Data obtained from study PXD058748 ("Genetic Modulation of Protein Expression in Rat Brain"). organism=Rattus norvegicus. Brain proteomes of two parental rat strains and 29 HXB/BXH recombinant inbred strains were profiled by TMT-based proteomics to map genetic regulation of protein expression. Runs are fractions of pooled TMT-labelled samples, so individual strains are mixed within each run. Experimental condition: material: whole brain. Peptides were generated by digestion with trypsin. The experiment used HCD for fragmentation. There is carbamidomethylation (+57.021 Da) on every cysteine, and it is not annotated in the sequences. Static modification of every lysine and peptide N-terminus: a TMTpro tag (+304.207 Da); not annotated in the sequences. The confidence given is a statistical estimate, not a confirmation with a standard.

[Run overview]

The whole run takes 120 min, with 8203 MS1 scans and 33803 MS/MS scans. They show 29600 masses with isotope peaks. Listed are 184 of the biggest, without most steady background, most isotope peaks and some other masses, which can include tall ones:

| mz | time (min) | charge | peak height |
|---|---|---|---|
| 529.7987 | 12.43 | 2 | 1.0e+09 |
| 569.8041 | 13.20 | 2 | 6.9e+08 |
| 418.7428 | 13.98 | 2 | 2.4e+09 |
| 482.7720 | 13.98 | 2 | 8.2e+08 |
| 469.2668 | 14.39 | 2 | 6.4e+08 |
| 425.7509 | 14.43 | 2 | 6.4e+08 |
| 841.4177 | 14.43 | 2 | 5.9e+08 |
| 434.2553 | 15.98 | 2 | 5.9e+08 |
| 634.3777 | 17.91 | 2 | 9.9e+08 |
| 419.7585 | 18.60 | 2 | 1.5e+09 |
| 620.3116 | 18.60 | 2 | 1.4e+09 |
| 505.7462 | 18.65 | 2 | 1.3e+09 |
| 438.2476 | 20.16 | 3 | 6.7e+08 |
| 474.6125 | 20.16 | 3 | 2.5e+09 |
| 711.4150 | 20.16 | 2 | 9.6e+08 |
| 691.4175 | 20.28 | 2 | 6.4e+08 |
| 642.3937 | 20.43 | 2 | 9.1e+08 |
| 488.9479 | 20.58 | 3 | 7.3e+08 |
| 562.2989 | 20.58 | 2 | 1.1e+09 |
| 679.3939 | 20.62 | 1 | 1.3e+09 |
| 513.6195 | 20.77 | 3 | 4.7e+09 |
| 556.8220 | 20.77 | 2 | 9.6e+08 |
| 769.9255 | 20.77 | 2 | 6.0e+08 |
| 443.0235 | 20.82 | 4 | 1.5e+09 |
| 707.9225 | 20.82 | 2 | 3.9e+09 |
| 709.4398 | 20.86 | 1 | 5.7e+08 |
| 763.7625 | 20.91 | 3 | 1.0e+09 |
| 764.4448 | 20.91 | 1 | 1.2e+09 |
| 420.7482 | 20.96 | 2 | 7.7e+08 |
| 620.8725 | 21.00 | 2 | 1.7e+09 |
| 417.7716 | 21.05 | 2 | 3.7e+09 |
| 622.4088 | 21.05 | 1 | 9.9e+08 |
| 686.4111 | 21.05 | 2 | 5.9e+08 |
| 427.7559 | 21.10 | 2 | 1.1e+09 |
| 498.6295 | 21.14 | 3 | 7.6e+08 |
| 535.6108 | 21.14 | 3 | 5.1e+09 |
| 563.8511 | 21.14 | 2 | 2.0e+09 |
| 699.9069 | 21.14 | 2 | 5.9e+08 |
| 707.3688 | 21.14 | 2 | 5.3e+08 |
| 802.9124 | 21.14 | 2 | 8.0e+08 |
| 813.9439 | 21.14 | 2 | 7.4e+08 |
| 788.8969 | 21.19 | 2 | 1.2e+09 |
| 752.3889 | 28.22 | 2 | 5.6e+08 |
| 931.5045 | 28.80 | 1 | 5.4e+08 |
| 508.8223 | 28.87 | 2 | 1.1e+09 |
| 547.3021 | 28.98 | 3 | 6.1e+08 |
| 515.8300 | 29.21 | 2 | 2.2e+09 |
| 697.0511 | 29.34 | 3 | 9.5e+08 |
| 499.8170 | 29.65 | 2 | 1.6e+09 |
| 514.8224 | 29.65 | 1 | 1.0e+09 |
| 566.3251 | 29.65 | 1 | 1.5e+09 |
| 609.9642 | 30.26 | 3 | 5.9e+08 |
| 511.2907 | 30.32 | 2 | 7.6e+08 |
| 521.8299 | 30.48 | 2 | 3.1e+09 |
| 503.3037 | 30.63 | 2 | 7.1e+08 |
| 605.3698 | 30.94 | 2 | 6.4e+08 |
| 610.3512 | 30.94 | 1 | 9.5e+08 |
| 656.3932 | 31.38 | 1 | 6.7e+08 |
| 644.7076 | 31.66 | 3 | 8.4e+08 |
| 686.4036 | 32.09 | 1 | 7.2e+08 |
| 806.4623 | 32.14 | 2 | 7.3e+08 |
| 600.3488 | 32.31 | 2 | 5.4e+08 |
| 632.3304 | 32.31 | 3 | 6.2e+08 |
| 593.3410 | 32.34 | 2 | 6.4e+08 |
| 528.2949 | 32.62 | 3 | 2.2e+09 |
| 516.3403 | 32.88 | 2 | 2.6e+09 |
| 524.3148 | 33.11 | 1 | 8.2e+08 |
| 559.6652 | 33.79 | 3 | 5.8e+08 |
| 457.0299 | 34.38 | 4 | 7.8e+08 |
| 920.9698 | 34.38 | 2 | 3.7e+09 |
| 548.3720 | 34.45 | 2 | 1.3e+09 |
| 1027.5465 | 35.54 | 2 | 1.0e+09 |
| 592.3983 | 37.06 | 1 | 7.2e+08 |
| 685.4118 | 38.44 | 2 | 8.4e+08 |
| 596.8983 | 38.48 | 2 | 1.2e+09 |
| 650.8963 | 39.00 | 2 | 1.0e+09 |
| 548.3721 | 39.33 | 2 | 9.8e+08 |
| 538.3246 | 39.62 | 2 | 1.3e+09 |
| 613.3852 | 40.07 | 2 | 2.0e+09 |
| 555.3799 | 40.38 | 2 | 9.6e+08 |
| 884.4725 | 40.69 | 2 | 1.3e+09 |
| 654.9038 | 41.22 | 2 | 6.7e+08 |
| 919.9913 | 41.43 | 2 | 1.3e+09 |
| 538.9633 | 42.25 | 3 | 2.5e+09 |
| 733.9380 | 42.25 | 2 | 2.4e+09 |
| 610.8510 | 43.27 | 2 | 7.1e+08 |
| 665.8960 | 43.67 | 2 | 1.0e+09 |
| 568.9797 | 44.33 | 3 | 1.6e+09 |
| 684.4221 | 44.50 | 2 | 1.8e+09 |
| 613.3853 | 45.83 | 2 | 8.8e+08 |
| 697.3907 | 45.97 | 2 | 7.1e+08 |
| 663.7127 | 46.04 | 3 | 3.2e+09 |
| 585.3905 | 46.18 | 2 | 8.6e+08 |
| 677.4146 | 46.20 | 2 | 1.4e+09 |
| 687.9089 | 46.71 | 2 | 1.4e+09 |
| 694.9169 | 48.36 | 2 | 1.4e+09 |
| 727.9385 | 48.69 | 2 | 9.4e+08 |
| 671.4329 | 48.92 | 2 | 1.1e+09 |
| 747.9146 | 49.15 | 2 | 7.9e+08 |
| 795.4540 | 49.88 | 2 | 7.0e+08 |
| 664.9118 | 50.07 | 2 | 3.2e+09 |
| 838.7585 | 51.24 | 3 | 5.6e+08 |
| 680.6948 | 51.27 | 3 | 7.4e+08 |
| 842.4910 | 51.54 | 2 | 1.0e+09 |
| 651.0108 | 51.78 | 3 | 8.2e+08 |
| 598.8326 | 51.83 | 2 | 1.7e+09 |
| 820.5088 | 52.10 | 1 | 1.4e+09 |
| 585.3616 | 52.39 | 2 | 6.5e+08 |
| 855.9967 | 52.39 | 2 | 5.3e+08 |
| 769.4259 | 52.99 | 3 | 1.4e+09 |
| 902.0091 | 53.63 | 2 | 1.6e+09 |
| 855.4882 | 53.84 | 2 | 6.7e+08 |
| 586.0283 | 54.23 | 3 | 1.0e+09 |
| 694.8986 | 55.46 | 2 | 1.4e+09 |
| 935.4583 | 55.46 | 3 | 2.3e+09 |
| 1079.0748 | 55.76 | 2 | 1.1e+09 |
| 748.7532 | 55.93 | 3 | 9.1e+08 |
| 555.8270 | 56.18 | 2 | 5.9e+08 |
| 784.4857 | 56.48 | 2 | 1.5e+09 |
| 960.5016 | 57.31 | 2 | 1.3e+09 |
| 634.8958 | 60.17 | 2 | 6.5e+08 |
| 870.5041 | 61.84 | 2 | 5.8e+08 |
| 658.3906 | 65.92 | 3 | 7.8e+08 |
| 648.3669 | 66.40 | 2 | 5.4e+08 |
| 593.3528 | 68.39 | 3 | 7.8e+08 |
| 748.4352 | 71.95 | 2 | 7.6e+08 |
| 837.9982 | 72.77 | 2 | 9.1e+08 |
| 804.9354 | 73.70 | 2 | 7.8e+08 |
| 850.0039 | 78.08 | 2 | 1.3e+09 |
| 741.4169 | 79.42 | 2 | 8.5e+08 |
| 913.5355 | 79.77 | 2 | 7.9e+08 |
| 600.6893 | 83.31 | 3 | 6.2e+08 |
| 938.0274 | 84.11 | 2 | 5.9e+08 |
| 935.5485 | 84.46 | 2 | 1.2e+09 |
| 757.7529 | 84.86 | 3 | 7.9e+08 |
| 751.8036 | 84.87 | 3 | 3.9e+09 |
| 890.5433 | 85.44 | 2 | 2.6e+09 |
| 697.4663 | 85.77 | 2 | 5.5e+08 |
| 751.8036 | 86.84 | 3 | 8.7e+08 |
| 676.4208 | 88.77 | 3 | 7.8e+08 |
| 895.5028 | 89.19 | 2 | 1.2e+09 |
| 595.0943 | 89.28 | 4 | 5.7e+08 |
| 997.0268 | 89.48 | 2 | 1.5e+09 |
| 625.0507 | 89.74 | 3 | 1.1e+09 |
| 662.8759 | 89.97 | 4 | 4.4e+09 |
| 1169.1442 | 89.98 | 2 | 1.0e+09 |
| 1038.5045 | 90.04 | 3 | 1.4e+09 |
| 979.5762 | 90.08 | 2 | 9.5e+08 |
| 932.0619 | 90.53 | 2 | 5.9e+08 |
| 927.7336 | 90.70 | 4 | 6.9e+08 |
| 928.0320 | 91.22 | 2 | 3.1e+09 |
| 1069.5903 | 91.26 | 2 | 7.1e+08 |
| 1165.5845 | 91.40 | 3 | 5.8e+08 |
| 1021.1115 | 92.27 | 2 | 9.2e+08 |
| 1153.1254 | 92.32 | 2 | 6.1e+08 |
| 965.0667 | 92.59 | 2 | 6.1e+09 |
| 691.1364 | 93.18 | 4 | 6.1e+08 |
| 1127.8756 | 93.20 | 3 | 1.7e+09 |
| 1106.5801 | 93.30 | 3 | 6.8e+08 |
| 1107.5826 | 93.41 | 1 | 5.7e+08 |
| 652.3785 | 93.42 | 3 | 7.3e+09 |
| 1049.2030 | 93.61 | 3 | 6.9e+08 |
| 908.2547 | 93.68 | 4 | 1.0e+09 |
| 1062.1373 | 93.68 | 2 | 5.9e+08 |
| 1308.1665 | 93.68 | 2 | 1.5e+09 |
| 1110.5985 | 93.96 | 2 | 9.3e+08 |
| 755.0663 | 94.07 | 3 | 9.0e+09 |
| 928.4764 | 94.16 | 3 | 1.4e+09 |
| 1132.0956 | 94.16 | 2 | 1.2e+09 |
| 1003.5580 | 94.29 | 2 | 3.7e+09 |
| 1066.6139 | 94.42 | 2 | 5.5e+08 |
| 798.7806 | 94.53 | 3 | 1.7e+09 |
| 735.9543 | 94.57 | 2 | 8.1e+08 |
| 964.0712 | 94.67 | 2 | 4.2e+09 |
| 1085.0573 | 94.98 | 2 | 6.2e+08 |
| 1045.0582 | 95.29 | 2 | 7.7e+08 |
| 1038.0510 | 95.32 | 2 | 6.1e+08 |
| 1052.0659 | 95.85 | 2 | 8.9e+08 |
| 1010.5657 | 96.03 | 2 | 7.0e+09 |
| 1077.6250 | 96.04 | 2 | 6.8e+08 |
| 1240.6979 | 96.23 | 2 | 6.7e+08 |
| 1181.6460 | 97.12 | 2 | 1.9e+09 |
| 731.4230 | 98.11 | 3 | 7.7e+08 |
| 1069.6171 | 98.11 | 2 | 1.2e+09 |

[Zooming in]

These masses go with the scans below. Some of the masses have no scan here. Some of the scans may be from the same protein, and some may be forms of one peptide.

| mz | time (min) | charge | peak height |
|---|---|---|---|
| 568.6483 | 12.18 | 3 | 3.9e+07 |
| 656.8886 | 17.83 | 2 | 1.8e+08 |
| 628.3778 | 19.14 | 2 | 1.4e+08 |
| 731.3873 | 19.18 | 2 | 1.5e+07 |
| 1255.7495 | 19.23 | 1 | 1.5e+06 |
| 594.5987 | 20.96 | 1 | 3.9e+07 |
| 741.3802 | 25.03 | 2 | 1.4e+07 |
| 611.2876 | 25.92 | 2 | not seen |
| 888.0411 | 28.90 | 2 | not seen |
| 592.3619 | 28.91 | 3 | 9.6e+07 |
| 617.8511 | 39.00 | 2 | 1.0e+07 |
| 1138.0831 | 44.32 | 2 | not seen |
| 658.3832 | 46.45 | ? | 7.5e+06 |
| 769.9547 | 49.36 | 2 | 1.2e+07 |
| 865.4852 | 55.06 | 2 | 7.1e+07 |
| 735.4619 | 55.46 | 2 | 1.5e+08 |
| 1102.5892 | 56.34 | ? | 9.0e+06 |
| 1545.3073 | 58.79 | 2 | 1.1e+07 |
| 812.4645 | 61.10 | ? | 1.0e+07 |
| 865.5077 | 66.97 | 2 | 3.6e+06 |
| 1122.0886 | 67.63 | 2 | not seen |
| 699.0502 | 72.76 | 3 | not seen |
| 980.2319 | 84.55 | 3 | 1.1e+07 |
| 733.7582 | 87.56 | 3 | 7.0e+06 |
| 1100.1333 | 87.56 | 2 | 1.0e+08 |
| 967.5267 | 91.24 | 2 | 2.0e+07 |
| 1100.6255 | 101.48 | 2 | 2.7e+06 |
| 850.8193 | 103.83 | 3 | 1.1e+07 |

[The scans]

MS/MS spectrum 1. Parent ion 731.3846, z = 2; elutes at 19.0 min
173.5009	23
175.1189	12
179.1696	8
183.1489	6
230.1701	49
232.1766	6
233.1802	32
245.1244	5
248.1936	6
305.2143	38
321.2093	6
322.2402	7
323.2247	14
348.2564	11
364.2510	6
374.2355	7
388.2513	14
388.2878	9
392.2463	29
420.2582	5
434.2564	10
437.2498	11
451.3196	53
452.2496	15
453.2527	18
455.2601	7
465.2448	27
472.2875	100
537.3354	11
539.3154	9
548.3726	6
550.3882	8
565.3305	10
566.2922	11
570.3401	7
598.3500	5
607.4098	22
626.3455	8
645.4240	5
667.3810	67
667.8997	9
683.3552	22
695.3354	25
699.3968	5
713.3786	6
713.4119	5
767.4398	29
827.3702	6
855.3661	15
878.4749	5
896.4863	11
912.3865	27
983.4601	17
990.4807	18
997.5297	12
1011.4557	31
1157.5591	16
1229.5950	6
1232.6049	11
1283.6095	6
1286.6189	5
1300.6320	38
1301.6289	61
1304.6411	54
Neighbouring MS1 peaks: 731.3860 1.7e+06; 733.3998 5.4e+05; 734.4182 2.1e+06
Assignments: 451.3196: y(1)+; 550.3882: y(2)+; 607.4098: y(3)+; 767.4398: y(4)+; 896.4863: y(5)+; 997.5297: y(6)+; 465.2448: b(1)+; 566.2922: b(2)+; 695.3354: b(3)+; 855.3661: b(4)+; 912.3865: b(5)+; 1011.4557: b(6)+; 878.4749: y(5)-H2O+; 437.2498: a(1)+; 827.3702: a(4)+; 983.4601: a(6)+; 305.2143: tag ion
Putative peptide: CTECGVK, 0.99
Protein: Protein unc-13 homolog A (Unc13a, Q62768)

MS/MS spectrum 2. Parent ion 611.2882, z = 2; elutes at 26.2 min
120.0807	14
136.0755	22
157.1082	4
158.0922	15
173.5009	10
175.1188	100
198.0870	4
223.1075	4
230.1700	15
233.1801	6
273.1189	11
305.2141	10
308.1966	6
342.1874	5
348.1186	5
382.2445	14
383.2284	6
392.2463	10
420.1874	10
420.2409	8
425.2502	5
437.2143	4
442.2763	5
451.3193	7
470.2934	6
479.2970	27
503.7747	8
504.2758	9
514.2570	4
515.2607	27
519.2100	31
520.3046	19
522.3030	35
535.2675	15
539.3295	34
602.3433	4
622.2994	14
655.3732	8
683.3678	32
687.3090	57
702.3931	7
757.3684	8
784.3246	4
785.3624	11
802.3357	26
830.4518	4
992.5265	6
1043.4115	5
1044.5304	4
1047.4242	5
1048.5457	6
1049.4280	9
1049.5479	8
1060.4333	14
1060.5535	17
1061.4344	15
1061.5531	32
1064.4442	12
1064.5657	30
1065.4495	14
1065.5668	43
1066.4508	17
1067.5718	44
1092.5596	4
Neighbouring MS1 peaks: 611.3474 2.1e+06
Assignments: 175.1188: y(1)+; 437.2143: y(3)+; 687.3090: y(5)+; 802.3357: y(6)+; 420.2409: b(1)+; 535.2675: b(2)+; 622.2994: b(3)+; 785.3624: b(4)+; 157.1082: y(1)-H2O+; 158.0922: y(1)-NH3+; 273.1189: y(2)-NH3+; 420.1874: y(3)-NH3+; 784.3246: y(6)-H2O+; 392.2463: a(1)+; 757.3684: a(4)+; 120.0807: F immonium; 136.0755: Y immonium; 305.2141: tag ion
Putative peptide: DDSYFDR, 0.98
Protein: Nuclear receptor coactivator 5 (Ncoa5, A0A8I6AHM9)

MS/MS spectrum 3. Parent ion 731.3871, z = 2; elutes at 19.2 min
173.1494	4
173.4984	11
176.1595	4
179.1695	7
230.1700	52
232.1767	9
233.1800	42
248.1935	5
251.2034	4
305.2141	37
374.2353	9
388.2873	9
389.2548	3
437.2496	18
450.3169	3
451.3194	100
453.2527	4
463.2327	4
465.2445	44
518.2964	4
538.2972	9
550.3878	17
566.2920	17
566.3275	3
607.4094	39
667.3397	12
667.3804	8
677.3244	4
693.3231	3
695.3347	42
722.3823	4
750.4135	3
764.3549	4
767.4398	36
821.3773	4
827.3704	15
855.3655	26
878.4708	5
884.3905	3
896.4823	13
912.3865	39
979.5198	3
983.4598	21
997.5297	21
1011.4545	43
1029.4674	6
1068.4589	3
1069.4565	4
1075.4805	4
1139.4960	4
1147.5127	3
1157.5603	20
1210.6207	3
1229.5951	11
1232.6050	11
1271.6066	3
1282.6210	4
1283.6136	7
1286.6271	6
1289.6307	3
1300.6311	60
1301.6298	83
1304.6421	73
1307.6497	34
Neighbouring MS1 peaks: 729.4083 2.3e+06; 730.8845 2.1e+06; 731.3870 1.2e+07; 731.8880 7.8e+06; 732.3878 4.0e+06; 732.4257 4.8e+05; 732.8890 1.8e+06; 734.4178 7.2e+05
Same precursor as scan 1 and at about the same time. Recurring here: scan 1's b(5)+, b(6)+, y(1)+, y(2)+, y(3)+, y(4)+, y(5)+ and y(6)+.
Assignments: 451.3194: y(1)+; 550.3878: y(2)+; 607.4094: y(3)+; 767.4398: y(4)+; 896.4823: y(5)+; 997.5297: y(6)+; 465.2445: b(1)+; 566.2920: b(2)+; 695.3347: b(3)+; 855.3655: b(4)+; 912.3865: b(5)+; 1011.4545: b(6)+; 750.4135: y(4)-NH3+; 878.4708: y(5)-H2O+; 979.5198: y(6)-H2O+; 677.3244: b(3)-H2O+; 437.2496: a(1)+; 538.2972: a(2)+; 667.3397: a(3)+; 827.3704: a(4)+; 884.3905: a(5)+; 983.4598: a(6)+; 722.3823: parent-H2O++; 305.2141: tag ion
Putative peptide: CTECGVK, 0.99
Protein: Protein unc-13 homolog A (Unc13a, Q62768)

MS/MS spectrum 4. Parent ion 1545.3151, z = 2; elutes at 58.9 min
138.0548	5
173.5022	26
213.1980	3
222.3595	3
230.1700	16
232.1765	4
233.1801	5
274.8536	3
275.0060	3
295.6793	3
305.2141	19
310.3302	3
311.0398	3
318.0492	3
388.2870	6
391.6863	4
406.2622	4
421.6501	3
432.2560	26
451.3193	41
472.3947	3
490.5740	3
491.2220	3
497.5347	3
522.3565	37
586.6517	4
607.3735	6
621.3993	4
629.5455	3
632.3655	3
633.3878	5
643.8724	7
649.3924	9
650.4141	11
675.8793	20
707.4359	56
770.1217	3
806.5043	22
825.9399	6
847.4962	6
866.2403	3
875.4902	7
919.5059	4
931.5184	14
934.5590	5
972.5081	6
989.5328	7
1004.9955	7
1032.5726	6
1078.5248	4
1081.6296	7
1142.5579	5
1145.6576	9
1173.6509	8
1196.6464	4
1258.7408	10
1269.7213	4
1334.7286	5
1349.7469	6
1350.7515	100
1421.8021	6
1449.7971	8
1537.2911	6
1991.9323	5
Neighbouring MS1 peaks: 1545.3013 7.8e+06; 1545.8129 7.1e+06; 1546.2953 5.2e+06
Assignments: 451.3193: y(1)+; 522.3565: y(2)+; 650.4141: y(3)+; 707.4359: y(4)+; 806.5043: y(5)+; 934.5590: y(6)+; 1081.6296: y(7)+; 1196.6464: y(8)+; 406.2622: b(1)+; 649.3924: b(3)+; 875.4902: b(5)+; 989.5328: b(6)+; 1173.6509: b(8)+; 1449.7971: b(10)+; 825.9399: b(12)++; 1004.9955: b(15)++; 1078.5248: b(16)++; 1142.5579: b(17)++; 633.3878: y(3)-NH3+; 632.3655: b(3)-NH3+; 972.5081: b(6)-NH3+; 621.3993: a(3)+; 847.4962: a(5)+; 1145.6576: a(8)+; 1421.8021: a(10)+; 305.2141: tag ion
Putative peptide: TSRPENAIIYSNNEDFQVGQAK, 0.99
Protein: Transketolase (Tkt, P50137)

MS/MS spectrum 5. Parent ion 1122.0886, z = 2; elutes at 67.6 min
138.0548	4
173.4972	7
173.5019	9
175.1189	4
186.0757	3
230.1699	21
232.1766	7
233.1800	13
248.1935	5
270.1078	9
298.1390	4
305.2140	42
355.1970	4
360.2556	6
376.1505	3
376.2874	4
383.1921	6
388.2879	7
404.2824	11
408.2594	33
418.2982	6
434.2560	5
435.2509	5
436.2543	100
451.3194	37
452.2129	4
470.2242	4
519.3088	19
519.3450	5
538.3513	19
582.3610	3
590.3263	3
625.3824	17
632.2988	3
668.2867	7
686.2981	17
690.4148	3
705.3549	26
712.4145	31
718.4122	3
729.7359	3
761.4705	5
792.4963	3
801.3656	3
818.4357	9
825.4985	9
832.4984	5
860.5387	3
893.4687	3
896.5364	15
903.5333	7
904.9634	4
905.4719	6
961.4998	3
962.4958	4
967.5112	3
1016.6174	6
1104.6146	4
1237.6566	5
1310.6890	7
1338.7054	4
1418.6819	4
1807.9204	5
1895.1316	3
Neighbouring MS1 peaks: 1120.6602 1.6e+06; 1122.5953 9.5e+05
Assignments: 451.3194: y(1)+; 538.3513: y(2)+; 625.3824: y(3)+; 712.4145: y(4)+; 825.4985: y(5)+; 896.5364: y(6)+; 1237.6566: y(9)+; 1338.7054: y(10)+; 1807.9204: y(15)+; 436.2543: b(1)+; 590.3263: b(3)+; 705.3549: b(4)+; 818.4357: b(5)+; 905.4719: b(6)+; 1418.6819: b(11)+; 1104.6146: y(8)-H2O+; 408.2594: a(1)+; 270.1078: PGD internal; 298.1390: PEA internal; 383.1921: PGDL internal; 470.2242: PGDLS internal; 305.2140: tag ion
Putative peptide: MPGDLSTDPEALSSSK, 0.99
Protein: Kinase non-catalytic C-lobe domain-containing protein 1 (Kndc1, D4A8Q2)

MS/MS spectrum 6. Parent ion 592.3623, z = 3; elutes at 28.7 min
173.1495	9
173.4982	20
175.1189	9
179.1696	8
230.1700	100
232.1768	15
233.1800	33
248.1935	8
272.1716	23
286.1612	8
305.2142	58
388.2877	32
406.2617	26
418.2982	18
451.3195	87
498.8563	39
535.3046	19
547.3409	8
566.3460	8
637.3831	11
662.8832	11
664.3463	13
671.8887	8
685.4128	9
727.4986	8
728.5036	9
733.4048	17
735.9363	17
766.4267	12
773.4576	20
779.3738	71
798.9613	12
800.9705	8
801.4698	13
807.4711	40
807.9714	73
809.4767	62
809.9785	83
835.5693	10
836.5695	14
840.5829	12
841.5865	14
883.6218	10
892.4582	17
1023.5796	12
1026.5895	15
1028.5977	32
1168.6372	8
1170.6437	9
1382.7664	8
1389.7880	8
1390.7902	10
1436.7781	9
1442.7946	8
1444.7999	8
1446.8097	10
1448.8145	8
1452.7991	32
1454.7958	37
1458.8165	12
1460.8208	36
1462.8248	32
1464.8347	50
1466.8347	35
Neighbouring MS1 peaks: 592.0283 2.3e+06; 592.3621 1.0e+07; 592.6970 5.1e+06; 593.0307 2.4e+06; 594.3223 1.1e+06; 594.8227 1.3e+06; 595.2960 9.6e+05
Assignments: 451.3195: y(1)+; 883.6218: y(2)+; 498.8563: y(3)++; 685.4128: y(6)++; 406.2617: b(1)+; 535.3046: b(2)+; 664.3463: b(3)+; 779.3738: b(4)+; 892.4582: b(5)+; 662.8832: b(6)++; 305.2142: tag ion
Putative peptide: TEEDIKK, 0.50; TEEDLKK, 0.50
Protein: Growth arrest-specific protein 7 (Gas7, O55148) (or a close relative)

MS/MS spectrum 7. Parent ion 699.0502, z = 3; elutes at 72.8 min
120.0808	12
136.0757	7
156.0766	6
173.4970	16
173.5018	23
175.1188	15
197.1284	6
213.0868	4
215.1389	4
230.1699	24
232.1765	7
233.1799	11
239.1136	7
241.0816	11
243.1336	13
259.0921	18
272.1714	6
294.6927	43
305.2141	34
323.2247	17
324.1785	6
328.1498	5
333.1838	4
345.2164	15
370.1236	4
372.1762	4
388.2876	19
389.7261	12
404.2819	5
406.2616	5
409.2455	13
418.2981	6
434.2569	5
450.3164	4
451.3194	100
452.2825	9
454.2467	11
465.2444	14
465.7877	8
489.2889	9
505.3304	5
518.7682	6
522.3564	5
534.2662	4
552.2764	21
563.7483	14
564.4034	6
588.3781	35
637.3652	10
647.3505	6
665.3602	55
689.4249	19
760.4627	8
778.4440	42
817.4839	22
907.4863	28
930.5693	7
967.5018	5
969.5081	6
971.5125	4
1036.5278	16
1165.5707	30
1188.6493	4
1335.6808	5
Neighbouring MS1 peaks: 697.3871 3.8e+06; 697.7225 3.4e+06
Assignments: 451.3194: y(1)+; 588.3781: y(2)+; 294.6927: y(2)++; 689.4249: y(3)+; 345.2164: y(3)++; 760.4627: y(4)+; 817.4839: y(5)+; 409.2455: y(5)++; 930.5693: y(6)+; 465.7877: y(6)++; 1188.6493: y(8)+; 465.2444: b(1)+; 552.2764: b(2)+; 665.3602: b(3)+; 778.4440: b(4)+; 907.4863: b(5)+; 1036.5278: b(6)+; 1165.5707: b(7)+; 1335.6808: b(9)+; 534.2662: b(2)-H2O+; 647.3505: b(3)-H2O+; 637.3652: a(3)+; 215.1389: LE-CO internal; 239.1136: TH internal; 241.0816: EE-H2O internal; 243.1336: LE internal; 259.0921: EE internal; 372.1762: LEE internal; 305.2141: tag ion
Putative peptide: CSLLEEELGATHK, 0.99
Protein: PTPRF interacting protein alpha 1 (Ppfia1, A0A0G2K3L9)

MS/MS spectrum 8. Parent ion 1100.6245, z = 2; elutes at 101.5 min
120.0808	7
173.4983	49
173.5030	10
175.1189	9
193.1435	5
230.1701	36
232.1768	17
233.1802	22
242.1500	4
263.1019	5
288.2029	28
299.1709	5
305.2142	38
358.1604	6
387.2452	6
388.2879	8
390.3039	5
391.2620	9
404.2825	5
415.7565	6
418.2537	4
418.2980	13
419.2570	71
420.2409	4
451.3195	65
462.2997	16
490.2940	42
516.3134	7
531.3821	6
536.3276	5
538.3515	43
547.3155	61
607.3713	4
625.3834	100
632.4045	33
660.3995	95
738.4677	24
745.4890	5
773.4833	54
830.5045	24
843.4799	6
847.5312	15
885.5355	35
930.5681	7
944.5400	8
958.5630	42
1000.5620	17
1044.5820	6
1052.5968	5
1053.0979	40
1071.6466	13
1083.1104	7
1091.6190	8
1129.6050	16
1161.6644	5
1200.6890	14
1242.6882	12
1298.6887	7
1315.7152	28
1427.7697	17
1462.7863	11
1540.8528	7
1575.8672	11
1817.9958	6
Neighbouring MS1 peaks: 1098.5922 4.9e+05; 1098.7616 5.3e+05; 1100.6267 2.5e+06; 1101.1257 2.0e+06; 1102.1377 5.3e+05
Assignments: 451.3195: y(1)+; 538.3515: y(2)+; 625.3834: y(3)+; 738.4677: y(4)+; 885.5355: y(5)+; 1000.5620: y(6)+; 1129.6050: y(7)+; 1242.6882: y(8)+; 1427.7697: y(10)+; 1540.8528: y(11)+; 419.2570: b(1)+; 490.2940: b(2)+; 547.3155: b(3)+; 660.3995: b(4)+; 773.4833: b(5)+; 830.5045: b(6)+; 958.5630: b(7)+; 1071.6466: b(8)+; 1200.6890: b(9)+; 1315.7152: b(10)+; 1462.7863: b(11)+; 1575.8672: b(12)+; 607.3713: y(3)-H2O+; 1298.6887: b(10)-NH3+; 391.2620: a(1)+; 462.2997: a(2)+; 632.4045: a(4)+; 745.4890: a(5)+; 930.5681: a(7)+; 1091.6190: parent-H2O++; 242.1500: QL internal; 263.1019: DF internal; 299.1709: LGQ internal; 358.1604: LED internal; 120.0808: F immonium; 305.2142: tag ion
Putative peptide: NAGLLGQLEDFISSK, 0.99
Protein: Kinase non-catalytic C-lobe domain-containing protein 1 (Kndc1, D4A8Q2)

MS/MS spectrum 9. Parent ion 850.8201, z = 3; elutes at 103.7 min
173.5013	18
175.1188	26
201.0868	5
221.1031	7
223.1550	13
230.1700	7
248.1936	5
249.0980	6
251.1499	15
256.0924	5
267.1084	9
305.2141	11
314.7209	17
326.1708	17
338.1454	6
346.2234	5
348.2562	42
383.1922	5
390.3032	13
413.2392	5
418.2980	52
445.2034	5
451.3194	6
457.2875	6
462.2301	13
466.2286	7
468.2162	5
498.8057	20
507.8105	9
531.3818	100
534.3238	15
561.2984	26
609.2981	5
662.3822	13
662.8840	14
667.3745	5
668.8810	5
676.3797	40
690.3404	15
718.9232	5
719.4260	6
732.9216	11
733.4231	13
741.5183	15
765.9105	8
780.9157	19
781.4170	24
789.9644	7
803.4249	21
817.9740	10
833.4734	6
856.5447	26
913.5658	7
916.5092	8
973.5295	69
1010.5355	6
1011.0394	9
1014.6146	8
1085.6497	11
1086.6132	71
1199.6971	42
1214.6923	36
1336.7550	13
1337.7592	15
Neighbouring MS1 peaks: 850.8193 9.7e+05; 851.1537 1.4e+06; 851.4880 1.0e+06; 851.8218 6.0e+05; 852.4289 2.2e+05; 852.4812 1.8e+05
Assignments: 175.1188: y(1)+; 462.2301: y(4)+; 561.2984: y(5)+; 690.3404: y(6)+; 803.4249: y(7)+; 916.5092: y(8)+; 973.5295: y(9)+; 1086.6132: y(10)+; 1199.6971: y(11)+; 1336.7550: y(12)+; 668.8810: y(12)++; 1010.5355: y(19)++; 418.2980: b(1)+; 531.3818: b(2)+; 741.5183: b(4)+; 856.5447: b(5)+; 913.5658: b(6)+; 1014.6146: b(7)+; 1085.6497: b(8)+; 1214.6923: b(9)+; 676.3797: b(10)++; 732.9216: b(11)++; 817.9740: b(13)++; 445.2034: y(4)-NH3+; 667.3745: b(10)-H2O++; 390.3032: a(1)+; 201.0868: AE internal; 223.1550: HL-CO internal; 249.0980: EH-H2O internal; 251.1499: HL internal; 267.1084: EH internal; 326.1708: PLD internal; 338.1454: AEH internal; 383.1922: PLDG internal; 413.2392: GLLE internal; 305.2141: tag ion; 733.4231: b(11)++ iso1; 1011.0394: y(19)++ iso1; 1337.7592: y(12)+ iso1
Putative peptide: ILPLDGTAEHLLGLLEVGTER, 0.99
Protein: Kinase non-catalytic C-lobe domain-containing protein 1 (Kndc1, D4A8Q2)

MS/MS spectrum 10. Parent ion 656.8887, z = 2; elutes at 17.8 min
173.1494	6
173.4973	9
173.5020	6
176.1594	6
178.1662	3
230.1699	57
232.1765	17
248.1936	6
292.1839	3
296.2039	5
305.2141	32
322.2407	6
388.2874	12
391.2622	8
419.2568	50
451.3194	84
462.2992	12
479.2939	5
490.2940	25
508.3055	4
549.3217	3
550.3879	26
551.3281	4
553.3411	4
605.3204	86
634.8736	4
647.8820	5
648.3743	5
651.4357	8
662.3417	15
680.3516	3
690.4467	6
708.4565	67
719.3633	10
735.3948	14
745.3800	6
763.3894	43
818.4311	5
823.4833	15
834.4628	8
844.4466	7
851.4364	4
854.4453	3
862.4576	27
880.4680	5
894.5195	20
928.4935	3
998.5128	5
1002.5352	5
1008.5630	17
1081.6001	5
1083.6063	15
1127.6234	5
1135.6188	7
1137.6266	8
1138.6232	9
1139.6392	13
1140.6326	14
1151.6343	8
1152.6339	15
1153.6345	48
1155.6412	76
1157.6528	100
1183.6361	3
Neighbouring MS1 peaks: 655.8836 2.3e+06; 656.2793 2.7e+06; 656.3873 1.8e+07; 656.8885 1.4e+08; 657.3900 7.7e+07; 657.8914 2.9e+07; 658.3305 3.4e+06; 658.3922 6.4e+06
Assignments: 451.3194: y(1)+; 550.3879: y(2)+; 651.4357: y(3)+; 708.4565: y(4)+; 823.4833: y(5)+; 894.5195: y(6)+; 419.2568: b(1)+; 490.2940: b(2)+; 605.3204: b(3)+; 662.3417: b(4)+; 763.3894: b(5)+; 862.4576: b(6)+; 690.4467: y(4)-H2O+; 745.3800: b(5)-H2O+; 844.4466: b(6)-H2O+; 391.2622: a(1)+; 462.2992: a(2)+; 735.3948: a(5)+; 834.4628: a(6)+; 647.8820: parent-H2O++; 648.3743: parent-NH3++; 305.2141: tag ion
Putative peptide: NADGTVK, 0.99
Protein: Aldo-keto reductase family 1 member A1 (Akr1a1, P51635)

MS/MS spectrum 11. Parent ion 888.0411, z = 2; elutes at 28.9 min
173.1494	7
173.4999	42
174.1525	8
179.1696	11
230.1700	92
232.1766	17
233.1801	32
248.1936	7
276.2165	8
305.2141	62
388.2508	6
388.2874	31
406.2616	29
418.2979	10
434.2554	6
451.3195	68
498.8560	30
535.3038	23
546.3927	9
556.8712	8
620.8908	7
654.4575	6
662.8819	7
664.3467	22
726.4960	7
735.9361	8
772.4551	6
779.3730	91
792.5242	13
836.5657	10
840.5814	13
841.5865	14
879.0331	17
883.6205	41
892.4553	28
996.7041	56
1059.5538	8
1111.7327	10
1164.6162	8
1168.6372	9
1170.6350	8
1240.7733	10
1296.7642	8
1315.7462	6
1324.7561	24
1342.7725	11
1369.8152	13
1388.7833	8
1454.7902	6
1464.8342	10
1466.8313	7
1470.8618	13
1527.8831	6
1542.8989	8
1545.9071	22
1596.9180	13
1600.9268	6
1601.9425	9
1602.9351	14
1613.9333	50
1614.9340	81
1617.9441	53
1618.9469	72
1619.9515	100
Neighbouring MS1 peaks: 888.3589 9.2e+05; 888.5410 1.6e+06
Assignments: 451.3195: y(1)+; 883.6205: y(2)+; 996.7041: y(3)+; 1111.7327: y(4)+; 1240.7733: y(5)+; 620.8908: y(5)++; 1369.8152: y(6)+; 406.2616: b(1)+; 535.3038: b(2)+; 664.3467: b(3)+; 779.3730: b(4)+; 892.4553: b(5)+; 1324.7561: b(6)+; 662.8819: b(6)++; 1296.7642: a(6)+; 879.0331: parent-H2O++; 305.2141: tag ion
Putative peptide: TEEDIKK, 0.50; TEEDLKK, 0.50
Protein: Growth arrest-specific protein 7 (Gas7, O55148) (or a close relative)

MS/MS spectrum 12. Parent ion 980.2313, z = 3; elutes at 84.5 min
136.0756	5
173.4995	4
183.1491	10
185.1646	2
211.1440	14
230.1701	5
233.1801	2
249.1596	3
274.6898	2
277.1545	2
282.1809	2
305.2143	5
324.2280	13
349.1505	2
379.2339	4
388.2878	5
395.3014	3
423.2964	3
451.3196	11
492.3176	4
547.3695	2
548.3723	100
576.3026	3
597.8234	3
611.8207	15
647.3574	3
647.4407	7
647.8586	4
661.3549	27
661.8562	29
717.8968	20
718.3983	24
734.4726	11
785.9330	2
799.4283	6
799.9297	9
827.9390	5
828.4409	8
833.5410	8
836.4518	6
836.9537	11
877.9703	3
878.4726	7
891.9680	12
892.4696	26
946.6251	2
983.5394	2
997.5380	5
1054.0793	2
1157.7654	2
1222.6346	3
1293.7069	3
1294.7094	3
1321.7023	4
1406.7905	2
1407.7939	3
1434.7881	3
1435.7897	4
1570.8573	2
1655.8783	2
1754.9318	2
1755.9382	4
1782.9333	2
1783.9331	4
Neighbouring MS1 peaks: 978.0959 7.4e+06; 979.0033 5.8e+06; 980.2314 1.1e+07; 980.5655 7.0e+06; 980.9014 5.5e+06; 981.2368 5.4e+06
Assignments: 451.3196: y(1)+; 548.3723: y(2)+; 274.6898: y(2)++; 647.4407: y(3)+; 324.2280: y(3)++; 734.4726: y(4)+; 833.5410: y(5)+; 946.6251: y(6)+; 576.3026: b(9)++; 1222.6346: b(10)+; 611.8207: b(10)++; 1321.7023: b(11)+; 661.3549: b(11)++; 1434.7881: b(12)+; 717.8968: b(12)++; 799.4283: b(13)++; 827.9390: b(14)++; 1782.9333: b(15)+; 891.9680: b(15)++; 1293.7069: a(11)+; 1406.7905: a(12)+; 1754.9318: a(15)+; 183.1491: PL-CO internal; 211.1440: PL internal; 249.1596: LY-CO internal; 277.1545: LY internal; 349.1505: YGQ internal; 423.2964: PLLV internal; 136.0756: Y immonium; 305.2143: tag ion; 661.8562: b(11)++ iso1; 718.3983: b(12)++ iso1; 799.9297: b(13)++ iso1; 828.4409: b(14)++ iso1; 892.4696: b(15)++ iso1; 1294.7094: a(11)+ iso1; 1407.7939: a(12)+ iso1; 1435.7897: b(12)+ iso1; 1783.9331: b(15)+ iso1
Putative peptide: SRPSSTSSGAVLYGQPLLVSVPK, 0.99
Protein: Ubiquitin carboxyl-terminal hydrolase 4 (Usp4, B2GUZ1)

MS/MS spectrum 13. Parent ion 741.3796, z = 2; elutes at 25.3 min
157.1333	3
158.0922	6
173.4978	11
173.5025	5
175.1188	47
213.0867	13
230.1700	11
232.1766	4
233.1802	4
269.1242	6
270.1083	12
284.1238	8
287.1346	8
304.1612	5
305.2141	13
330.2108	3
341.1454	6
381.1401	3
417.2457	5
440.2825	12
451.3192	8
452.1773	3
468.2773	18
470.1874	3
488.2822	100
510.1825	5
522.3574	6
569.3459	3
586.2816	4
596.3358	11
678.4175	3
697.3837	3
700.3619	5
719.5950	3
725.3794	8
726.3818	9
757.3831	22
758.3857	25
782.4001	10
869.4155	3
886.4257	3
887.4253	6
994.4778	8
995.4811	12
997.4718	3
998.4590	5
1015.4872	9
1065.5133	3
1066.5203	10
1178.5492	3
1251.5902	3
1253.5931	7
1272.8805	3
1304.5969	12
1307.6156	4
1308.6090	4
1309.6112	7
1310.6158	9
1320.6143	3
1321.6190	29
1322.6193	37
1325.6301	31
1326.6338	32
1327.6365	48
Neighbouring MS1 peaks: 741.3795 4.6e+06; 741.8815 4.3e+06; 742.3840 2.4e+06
Assignments: 175.1188: y(1)+; 304.1612: y(2)+; 417.2457: y(3)+; 488.2822: y(4)+; 700.3619: y(6)+; 757.3831: y(7)+; 886.4257: y(8)+; 468.2773: b(1)+; 596.3358: b(2)+; 725.3794: b(3)+; 782.4001: b(4)+; 994.4778: b(6)+; 1065.5133: b(7)+; 158.0922: y(1)-NH3+; 287.1346: y(2)-NH3+; 586.2816: y(5)-NH3+; 440.2825: a(1)+; 697.3837: a(3)+; 270.1083: GPD internal; 284.1238: EGP internal; 341.1454: GPDA internal; 305.2141: tag ion
Putative peptide: YQEGPDAIER, 0.99
Protein: G-protein-signaling modulator 1 (Gpsm1, Q9R080)

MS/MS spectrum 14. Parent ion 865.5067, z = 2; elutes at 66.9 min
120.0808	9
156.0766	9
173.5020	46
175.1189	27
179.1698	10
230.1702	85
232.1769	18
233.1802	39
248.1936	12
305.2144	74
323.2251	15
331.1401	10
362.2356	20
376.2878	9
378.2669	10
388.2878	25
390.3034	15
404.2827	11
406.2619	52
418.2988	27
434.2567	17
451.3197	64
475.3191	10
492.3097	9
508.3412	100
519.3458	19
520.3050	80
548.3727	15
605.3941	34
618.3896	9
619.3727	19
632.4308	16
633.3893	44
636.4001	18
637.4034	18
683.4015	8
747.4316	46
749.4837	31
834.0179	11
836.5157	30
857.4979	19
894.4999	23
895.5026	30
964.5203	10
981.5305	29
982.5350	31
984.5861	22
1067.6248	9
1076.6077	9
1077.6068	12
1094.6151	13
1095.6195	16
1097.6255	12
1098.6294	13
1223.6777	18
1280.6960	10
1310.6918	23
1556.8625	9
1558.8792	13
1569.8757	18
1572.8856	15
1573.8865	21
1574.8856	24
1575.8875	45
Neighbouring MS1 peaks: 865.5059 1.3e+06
Assignments: 451.3197: y(1)+; 508.3412: y(2)+; 636.4001: y(3)+; 749.4837: y(4)+; 836.5157: y(5)+; 1097.6255: y(7)+; 406.2619: b(1)+; 520.3050: b(2)+; 633.3893: b(3)+; 747.4316: b(4)+; 894.4999: b(5)+; 981.5305: b(6)+; 1094.6151: b(7)+; 618.3896: y(3)-H2O+; 619.3727: y(3)-NH3+; 1076.6077: b(7)-H2O+; 378.2669: a(1)+; 492.3097: a(2)+; 605.3941: a(3)+; 120.0808: F immonium; 305.2144: tag ion; 982.5350: b(6)+ iso1; 1077.6068: b(7)-H2O+ iso1; 1095.6195: b(7)+ iso1; 1098.6294: y(7)+ iso1
Putative peptide: TNINFSLQGK, 0.99
Protein: Carbonic anhydrase-related protein 10 (Car10, M0R8A5)

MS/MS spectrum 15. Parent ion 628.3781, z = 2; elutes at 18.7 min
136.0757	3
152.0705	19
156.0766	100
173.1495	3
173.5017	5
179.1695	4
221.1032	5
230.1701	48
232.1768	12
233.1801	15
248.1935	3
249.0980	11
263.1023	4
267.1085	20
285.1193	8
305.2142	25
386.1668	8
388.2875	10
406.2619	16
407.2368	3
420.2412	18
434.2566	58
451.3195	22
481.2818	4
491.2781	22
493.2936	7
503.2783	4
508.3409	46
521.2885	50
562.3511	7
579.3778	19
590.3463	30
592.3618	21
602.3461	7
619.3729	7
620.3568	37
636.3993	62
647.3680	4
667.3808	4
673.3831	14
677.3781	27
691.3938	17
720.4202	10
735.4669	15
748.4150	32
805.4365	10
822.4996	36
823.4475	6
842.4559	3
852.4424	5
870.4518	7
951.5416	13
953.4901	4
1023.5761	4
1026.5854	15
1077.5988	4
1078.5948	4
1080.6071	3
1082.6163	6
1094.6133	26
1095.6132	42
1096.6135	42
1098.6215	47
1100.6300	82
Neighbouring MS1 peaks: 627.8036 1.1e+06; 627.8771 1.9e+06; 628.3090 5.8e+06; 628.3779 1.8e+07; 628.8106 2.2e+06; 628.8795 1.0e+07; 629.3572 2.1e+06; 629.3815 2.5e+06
Assignments: 451.3195: y(1)+; 508.3409: y(2)+; 579.3778: y(3)+; 636.3993: y(4)+; 735.4669: y(5)+; 822.4996: y(6)+; 434.2566: b(1)+; 521.2885: b(2)+; 620.3568: b(3)+; 677.3781: b(4)+; 748.4150: b(5)+; 805.4365: b(6)+; 562.3511: y(3)-NH3+; 503.2783: b(2)-H2O+; 602.3461: b(3)-H2O+; 406.2619: a(1)+; 493.2936: a(2)+; 592.3618: a(3)+; 720.4202: a(5)+; 619.3729: parent-H2O++; 305.2142: tag ion
Putative peptide: ESVGAGK, 0.99
Protein: Aldo-keto reductase family 1 member A1 (Akr1a1, P51635)

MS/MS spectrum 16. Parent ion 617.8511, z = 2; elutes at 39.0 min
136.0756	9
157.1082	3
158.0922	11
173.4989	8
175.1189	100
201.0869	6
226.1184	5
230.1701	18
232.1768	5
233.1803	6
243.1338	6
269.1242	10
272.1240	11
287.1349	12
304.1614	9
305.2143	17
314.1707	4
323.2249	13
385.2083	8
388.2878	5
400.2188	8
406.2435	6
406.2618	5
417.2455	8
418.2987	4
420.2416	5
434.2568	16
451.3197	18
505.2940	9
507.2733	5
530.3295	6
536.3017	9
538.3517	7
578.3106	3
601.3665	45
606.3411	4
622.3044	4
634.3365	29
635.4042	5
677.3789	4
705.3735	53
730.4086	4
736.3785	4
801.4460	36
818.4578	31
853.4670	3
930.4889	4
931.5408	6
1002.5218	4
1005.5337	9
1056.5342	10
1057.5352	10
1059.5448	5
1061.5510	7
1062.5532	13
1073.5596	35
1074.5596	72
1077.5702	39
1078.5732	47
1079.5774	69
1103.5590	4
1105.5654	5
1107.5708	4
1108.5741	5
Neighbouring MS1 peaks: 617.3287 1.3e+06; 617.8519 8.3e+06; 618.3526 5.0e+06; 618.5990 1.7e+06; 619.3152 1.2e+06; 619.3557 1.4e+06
Assignments: 175.1189: y(1)+; 304.1614: y(2)+; 417.2455: y(3)+; 530.3295: y(4)+; 601.3665: y(5)+; 730.4086: y(6)+; 801.4460: y(7)+; 434.2568: b(1)+; 505.2940: b(2)+; 634.3365: b(3)+; 705.3735: b(4)+; 818.4578: b(5)+; 931.5408: b(6)+; 157.1082: y(1)-H2O+; 158.0922: y(1)-NH3+; 287.1349: y(2)-NH3+; 400.2188: y(3)-NH3+; 406.2618: a(1)+; 606.3411: a(3)+; 677.3789: a(4)+; 201.0869: AE internal; 243.1338: IE internal; 272.1240: AEA internal; 314.1707: EAL internal; 385.2083: AEAL internal; 305.2143: tag ion
Putative peptide: EAEALIER, 0.99
Protein: Vacuolar protein sorting-associated protein 52 homolog (Vps52, O55166)

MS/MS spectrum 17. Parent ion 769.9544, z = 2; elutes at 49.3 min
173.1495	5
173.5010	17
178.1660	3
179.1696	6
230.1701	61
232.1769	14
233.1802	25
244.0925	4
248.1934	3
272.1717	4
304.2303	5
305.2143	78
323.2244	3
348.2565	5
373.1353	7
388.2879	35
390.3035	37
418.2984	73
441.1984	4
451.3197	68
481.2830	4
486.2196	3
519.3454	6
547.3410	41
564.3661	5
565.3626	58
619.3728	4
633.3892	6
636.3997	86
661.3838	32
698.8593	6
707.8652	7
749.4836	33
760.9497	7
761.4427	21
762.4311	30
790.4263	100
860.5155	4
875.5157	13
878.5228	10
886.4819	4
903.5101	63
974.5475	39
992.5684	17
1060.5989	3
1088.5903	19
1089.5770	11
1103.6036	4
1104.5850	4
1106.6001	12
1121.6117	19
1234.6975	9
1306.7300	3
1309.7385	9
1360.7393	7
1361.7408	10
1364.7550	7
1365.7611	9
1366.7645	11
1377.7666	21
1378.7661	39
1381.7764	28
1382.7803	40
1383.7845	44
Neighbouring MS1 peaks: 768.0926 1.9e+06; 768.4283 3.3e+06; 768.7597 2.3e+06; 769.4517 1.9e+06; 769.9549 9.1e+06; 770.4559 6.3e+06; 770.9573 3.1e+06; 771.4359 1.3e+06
Assignments: 451.3197: y(1)+; 565.3626: y(2)+; 636.3997: y(3)+; 749.4836: y(4)+; 878.5228: y(5)+; 992.5684: y(6)+; 1121.6117: y(7)+; 418.2984: b(1)+; 547.3410: b(2)+; 661.3838: b(3)+; 790.4263: b(4)+; 903.5101: b(5)+; 974.5475: b(6)+; 1088.5903: b(7)+; 619.3728: y(3)-NH3+; 860.5155: y(5)-H2O+; 1103.6036: y(7)-H2O+; 1104.5850: y(7)-NH3+; 886.4819: b(5)-NH3+; 390.3035: a(1)+; 519.3454: a(2)+; 633.3892: a(3)+; 762.4311: a(4)+; 875.5157: a(5)+; 1060.5989: a(7)+; 760.9497: parent-H2O++; 761.4427: parent-NH3++; 244.0925: EN internal; 373.1353: ENE internal; 486.2196: ENEI internal; 305.2143: tag ion
Putative peptide: LENEIANK, 0.60; LENELANK, 0.40
Protein: PTPRF interacting protein alpha 1 (Ppfia1, A0A0G2K3L9)

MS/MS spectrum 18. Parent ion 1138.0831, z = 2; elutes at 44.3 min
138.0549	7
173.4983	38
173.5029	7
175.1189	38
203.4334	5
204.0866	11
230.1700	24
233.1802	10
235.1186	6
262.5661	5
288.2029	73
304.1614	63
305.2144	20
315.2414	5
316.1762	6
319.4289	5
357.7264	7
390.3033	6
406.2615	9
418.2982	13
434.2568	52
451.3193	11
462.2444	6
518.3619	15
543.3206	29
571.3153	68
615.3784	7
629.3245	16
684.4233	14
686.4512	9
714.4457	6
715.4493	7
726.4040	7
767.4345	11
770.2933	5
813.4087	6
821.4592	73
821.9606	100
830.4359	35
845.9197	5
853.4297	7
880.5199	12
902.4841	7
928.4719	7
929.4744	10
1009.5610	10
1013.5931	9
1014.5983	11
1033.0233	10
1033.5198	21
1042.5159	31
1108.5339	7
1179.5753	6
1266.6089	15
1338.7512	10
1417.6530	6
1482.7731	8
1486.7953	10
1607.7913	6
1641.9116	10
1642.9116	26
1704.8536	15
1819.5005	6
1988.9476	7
Assignments: 175.1189: y(1)+; 288.2029: y(2)+; 830.4359: y(7)+; 1042.5159: y(9)+; 1179.5753: y(10)+; 1266.6089: y(11)+; 1607.7913: y(14)+; 1704.8536: y(15)+; 434.2568: b(1)+; 571.3153: b(2)+; 767.4345: b(4)+; 880.5199: b(5)+; 1009.5610: b(6)+; 813.4087: y(7)-NH3+; 406.2615: a(1)+; 543.3206: a(2)+; 305.2144: tag ion
Putative peptide: EHPVIESHPDNALEDLR, 0.99
Protein: NEDD8-activating enzyme E1 regulatory subunit (Nae1, A1L122)

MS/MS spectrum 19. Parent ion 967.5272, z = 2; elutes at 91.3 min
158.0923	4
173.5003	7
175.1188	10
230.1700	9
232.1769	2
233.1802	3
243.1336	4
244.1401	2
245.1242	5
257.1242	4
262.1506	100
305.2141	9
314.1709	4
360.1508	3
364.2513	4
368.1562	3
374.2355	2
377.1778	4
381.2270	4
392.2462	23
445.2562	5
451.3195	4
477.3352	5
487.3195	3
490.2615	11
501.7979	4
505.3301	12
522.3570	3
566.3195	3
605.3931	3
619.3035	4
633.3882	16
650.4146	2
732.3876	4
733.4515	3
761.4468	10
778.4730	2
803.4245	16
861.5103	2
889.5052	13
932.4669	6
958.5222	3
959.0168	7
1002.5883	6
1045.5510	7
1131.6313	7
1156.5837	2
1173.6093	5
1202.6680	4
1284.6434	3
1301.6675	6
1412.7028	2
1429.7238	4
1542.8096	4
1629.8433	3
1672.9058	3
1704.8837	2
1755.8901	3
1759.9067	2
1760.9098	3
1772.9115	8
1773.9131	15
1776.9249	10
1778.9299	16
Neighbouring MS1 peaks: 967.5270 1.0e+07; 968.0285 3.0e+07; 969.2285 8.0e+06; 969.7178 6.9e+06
Assignments: 175.1188: y(1)+; 262.1506: y(2)+; 377.1778: y(3)+; 490.2615: y(4)+; 619.3035: y(5)+; 732.3876: y(6)+; 803.4245: y(7)+; 932.4669: y(8)+; 1045.5510: y(9)+; 1173.6093: y(10)+; 1301.6675: y(11)+; 1429.7238: y(12)+; 1542.8096: y(13)+; 392.2462: b(1)+; 505.3301: b(2)+; 633.3882: b(3)+; 761.4468: b(4)+; 889.5052: b(5)+; 1002.5883: b(6)+; 1131.6313: b(7)+; 1202.6680: b(8)+; 1672.9058: b(12)+; 158.0923: y(1)-NH3+; 244.1401: y(2)-H2O+; 245.1242: y(2)-NH3+; 360.1508: y(3)-NH3+; 1156.5837: y(10)-NH3+; 1284.6434: y(11)-NH3+; 1412.7028: y(12)-NH3+; 487.3195: b(2)-H2O+; 364.2513: a(1)+; 477.3352: a(2)+; 605.3931: a(3)+; 733.4515: a(4)+; 861.5103: a(5)+; 958.5222: parent-H2O++; 959.0168: parent-NH3++; 243.1336: LE internal; 257.1242: QQ internal; 314.1709: LEA internal; 305.2141: tag ion
Putative peptide: SLQQQLEALELDSR, 0.99
Protein: Coiled-coil domain-containing protein 141 (Ccdc141, D3ZEY0)

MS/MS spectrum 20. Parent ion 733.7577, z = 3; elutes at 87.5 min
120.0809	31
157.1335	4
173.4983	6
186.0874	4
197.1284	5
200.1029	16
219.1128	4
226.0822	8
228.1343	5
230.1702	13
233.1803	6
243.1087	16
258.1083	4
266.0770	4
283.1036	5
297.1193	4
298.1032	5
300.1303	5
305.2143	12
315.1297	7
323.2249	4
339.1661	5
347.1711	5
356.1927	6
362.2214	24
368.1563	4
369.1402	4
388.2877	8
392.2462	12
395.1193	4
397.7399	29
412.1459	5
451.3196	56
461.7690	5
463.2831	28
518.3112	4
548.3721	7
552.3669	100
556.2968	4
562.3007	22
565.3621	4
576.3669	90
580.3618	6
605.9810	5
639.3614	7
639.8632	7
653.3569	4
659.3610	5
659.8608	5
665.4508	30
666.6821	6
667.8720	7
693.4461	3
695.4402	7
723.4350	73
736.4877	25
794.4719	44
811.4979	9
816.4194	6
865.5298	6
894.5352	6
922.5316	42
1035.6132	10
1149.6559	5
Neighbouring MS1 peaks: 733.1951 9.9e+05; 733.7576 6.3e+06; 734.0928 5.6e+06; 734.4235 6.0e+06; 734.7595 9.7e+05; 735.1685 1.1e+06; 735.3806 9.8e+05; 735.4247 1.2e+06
Assignments: 451.3196: y(1)+; 552.3669: y(2)+; 665.4508: y(3)+; 736.4877: y(4)+; 865.5298: y(5)+; 392.2462: b(1)+; 463.2831: b(2)+; 576.3669: b(3)+; 723.4350: b(4)+; 794.4719: b(5)+; 922.5316: b(6)+; 1035.6132: b(7)+; 1149.6559: b(8)+; 548.3721: a(3)+; 695.4402: a(4)+; 894.5352: a(6)+; 186.0874: QG internal; 200.1029: AQ internal; 219.1128: FA internal; 228.1343: LN internal; 243.1087: NQ internal; 258.1083: GEA internal; 297.1193: QGE-H2O internal; 300.1303: NQG internal; 315.1297: QGE internal; 347.1711: FAQ internal; 356.1927: QLN internal; 120.0809: F immonium; 305.2143: tag ion
Putative peptide: SALFAQLNQGEAITK, 0.99
Protein: Adenylyl cyclase-associated protein 2 (Cap2, P52481)

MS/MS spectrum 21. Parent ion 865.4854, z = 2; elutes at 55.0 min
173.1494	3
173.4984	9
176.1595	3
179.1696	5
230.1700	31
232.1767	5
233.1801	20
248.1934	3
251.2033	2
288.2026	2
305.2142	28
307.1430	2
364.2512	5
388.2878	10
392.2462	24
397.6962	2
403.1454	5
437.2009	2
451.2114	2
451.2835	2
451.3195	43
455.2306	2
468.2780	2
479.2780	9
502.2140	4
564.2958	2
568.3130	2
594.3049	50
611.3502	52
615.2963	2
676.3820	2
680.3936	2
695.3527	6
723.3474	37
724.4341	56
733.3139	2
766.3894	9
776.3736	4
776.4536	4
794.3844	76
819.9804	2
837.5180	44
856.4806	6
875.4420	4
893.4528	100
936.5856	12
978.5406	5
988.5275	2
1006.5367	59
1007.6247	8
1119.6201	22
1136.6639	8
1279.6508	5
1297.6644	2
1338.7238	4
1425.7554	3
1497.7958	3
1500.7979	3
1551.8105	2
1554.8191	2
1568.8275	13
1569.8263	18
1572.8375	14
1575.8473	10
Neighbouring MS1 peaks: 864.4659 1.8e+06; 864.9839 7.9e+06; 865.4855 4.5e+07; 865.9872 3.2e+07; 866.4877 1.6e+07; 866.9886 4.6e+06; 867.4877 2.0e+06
Assignments: 451.3195: y(1)+; 611.3502: y(2)+; 724.4341: y(3)+; 837.5180: y(4)+; 936.5856: y(5)+; 1007.6247: y(6)+; 1136.6639: y(7)+; 1338.7238: y(9)+; 392.2462: b(1)+; 479.2780: b(2)+; 594.3049: b(3)+; 723.3474: b(4)+; 794.3844: b(5)+; 893.4528: b(6)+; 1006.5367: b(7)+; 1119.6201: b(8)+; 1279.6508: b(9)+; 776.3736: b(5)-H2O+; 875.4420: b(6)-H2O+; 988.5275: b(7)-H2O+; 364.2512: a(1)+; 451.2835: a(2)+; 695.3527: a(4)+; 766.3894: a(5)+; 978.5406: a(7)+; 856.4806: parent-H2O++; 403.1454: SDEA internal; 305.2142: tag ion
Putative peptide: SSDEAVILCK, 0.99
Protein: 26S proteasome non-ATPase regulatory subunit 13 (Psmd13, B0BN93)

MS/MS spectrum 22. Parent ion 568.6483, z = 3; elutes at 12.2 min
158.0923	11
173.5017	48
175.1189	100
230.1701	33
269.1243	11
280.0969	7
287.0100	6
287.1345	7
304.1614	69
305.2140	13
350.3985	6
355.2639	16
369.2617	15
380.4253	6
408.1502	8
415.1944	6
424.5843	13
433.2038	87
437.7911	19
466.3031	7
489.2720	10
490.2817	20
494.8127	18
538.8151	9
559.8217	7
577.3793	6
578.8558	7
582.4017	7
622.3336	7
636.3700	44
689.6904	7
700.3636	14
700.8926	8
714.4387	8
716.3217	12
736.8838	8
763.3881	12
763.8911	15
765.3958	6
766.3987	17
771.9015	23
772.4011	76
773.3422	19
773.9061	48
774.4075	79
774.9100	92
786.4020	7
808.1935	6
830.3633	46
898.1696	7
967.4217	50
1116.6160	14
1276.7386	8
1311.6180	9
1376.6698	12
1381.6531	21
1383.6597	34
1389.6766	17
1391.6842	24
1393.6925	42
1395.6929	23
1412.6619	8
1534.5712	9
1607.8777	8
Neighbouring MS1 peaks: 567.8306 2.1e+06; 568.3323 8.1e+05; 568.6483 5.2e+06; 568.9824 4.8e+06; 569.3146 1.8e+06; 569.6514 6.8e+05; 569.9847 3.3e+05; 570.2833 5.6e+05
Assignments: 175.1189: y(1)+; 304.1614: y(2)+; 433.2038: y(3)+; 716.3217: y(6)+; 773.3422: y(7)+; 830.3633: y(8)+; 967.4217: y(9)+; 369.2617: b(1)++; 437.7911: b(2)++; 466.3031: b(3)++; 494.8127: b(4)++; 578.8558: b(6)++; 636.3700: b(7)++; 700.8926: b(8)++; 158.0923: y(1)-NH3+; 287.1345: y(2)-NH3+; 415.1944: y(3)-H2O+; 305.2140: tag ion
Putative peptide: KHGGPADEER, 0.99
Protein: Superoxide dismutase [Cu-Zn] (Sod1, P07632)

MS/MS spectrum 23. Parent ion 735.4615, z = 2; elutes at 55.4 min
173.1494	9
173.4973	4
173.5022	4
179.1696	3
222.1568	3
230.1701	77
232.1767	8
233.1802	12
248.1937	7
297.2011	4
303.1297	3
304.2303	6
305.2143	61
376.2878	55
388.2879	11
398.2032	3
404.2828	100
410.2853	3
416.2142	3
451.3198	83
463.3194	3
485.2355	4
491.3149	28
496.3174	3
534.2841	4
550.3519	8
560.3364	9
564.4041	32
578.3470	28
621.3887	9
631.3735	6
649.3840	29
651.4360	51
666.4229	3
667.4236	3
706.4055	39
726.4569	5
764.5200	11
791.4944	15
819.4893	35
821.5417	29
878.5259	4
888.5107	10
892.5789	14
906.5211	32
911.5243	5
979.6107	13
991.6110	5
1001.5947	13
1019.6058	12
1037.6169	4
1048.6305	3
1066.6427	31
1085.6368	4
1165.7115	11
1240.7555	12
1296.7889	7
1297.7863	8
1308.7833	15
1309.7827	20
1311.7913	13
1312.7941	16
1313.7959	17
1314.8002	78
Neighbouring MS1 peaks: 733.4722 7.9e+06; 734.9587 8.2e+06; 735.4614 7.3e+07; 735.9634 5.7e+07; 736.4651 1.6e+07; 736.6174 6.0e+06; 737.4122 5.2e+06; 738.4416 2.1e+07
Assignments: 451.3198: y(1)+; 564.4041: y(2)+; 651.4360: y(3)+; 764.5200: y(4)+; 821.5417: y(5)+; 892.5789: y(6)+; 979.6107: y(7)+; 1066.6427: y(8)+; 404.2828: b(1)+; 491.3149: b(2)+; 578.3470: b(3)+; 649.3840: b(4)+; 706.4055: b(5)+; 819.4893: b(6)+; 906.5211: b(7)+; 1019.6058: b(8)+; 1048.6305: y(8)-H2O+; 560.3364: b(3)-H2O+; 631.3735: b(4)-H2O+; 888.5107: b(7)-H2O+; 1001.5947: b(8)-H2O+; 376.2878: a(1)+; 463.3194: a(2)+; 550.3519: a(3)+; 621.3887: a(4)+; 791.4944: a(6)+; 878.5259: a(7)+; 991.6110: a(8)+; 726.4569: parent-H2O++; 303.1297: SSAG internal; 305.2143: tag ion
Putative peptide: VSSAGLSLK, 0.99
Protein: Alpha-internexin (Ina, P23565)

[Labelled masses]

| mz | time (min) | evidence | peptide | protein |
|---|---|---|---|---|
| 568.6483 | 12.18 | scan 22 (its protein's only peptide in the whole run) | KHGGPADEER | Sod1 (rests on one peptide) |
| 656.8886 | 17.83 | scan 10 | NADGTVK | Akr1a1 |
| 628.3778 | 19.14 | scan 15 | ESVGAGK | Akr1a1 |
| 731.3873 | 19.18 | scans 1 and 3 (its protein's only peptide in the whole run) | CTECGVK | Unc13a (rests on one peptide) |
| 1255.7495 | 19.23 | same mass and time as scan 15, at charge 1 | ESVGAGK | Akr1a1 |
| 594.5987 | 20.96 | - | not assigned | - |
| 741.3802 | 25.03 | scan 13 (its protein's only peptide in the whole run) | YQEGPDAIER | Gpsm1 (rests on one peptide) |
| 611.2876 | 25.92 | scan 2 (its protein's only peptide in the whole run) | DDSYFDR | Ncoa5 (rests on one peptide) |
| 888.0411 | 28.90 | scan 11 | TEEDIKK (I or L uncertain) | Gas7 (or a close relative) |
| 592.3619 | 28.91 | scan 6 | TEEDIKK (I or L uncertain) | Gas7 (or a close relative) |
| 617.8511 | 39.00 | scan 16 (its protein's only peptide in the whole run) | EAEALIER | Vps52 (rests on one peptide) |
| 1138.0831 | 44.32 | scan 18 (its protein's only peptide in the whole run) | EHPVIESHPDNALEDLR | Nae1 (rests on one peptide) |
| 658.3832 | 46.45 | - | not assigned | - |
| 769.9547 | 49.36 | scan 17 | LENEIANK (I or L uncertain) | Ppfia1 |
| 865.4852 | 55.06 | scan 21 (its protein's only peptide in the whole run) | SSDEAVILCK | Psmd13 (rests on one peptide) |
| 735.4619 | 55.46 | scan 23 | VSSAGLSLK | Ina |
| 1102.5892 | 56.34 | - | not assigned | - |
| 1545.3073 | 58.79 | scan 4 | TSRPENAIIYSNNEDFQVGQAK | Tkt |
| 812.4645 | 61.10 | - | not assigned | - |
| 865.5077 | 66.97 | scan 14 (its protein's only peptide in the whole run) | TNINFSLQGK | Car10 (rests on one peptide) |
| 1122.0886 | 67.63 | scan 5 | MPGDLSTDPEALSSSK | Kndc1 |
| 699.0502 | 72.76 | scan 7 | CSLLEEELGATHK | Ppfia1 |
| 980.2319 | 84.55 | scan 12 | SRPSSTSSGAVLYGQPLLVSVPK | Usp4 |
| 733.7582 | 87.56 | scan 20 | SALFAQLNQGEAITK | Cap2 |
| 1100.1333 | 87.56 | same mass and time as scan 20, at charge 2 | SALFAQLNQGEAITK | Cap2 |
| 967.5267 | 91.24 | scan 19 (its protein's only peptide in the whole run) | SLQQQLEALELDSR | Ccdc141 (rests on one peptide) |
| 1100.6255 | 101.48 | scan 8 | NAGLLGQLEDFISSK | Kndc1 |
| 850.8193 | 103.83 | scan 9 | ILPLDGTAEHLLGLLEVGTER | Kndc1 |

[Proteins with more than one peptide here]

- Scans 5, 8 and 9: 3 peptides of Kinase non-catalytic C-lobe domain-containing protein 1 (Kndc1, D4A8Q2). These scans cover residues 229-244 and 1331-1366 of its 1742 residues.
- Scans 7 and 17: 2 peptides of PTPRF interacting protein alpha 1 (Ppfia1, A0A0G2K3L9). These scans cover residues 189-201 and 345-352 of its 1266 residues.
- Scans 10 and 15: 2 peptides of Aldo-keto reductase family 1 member A1 (Akr1a1, P51635). These scans cover residues 62-68 and 128-134 of its 325 residues.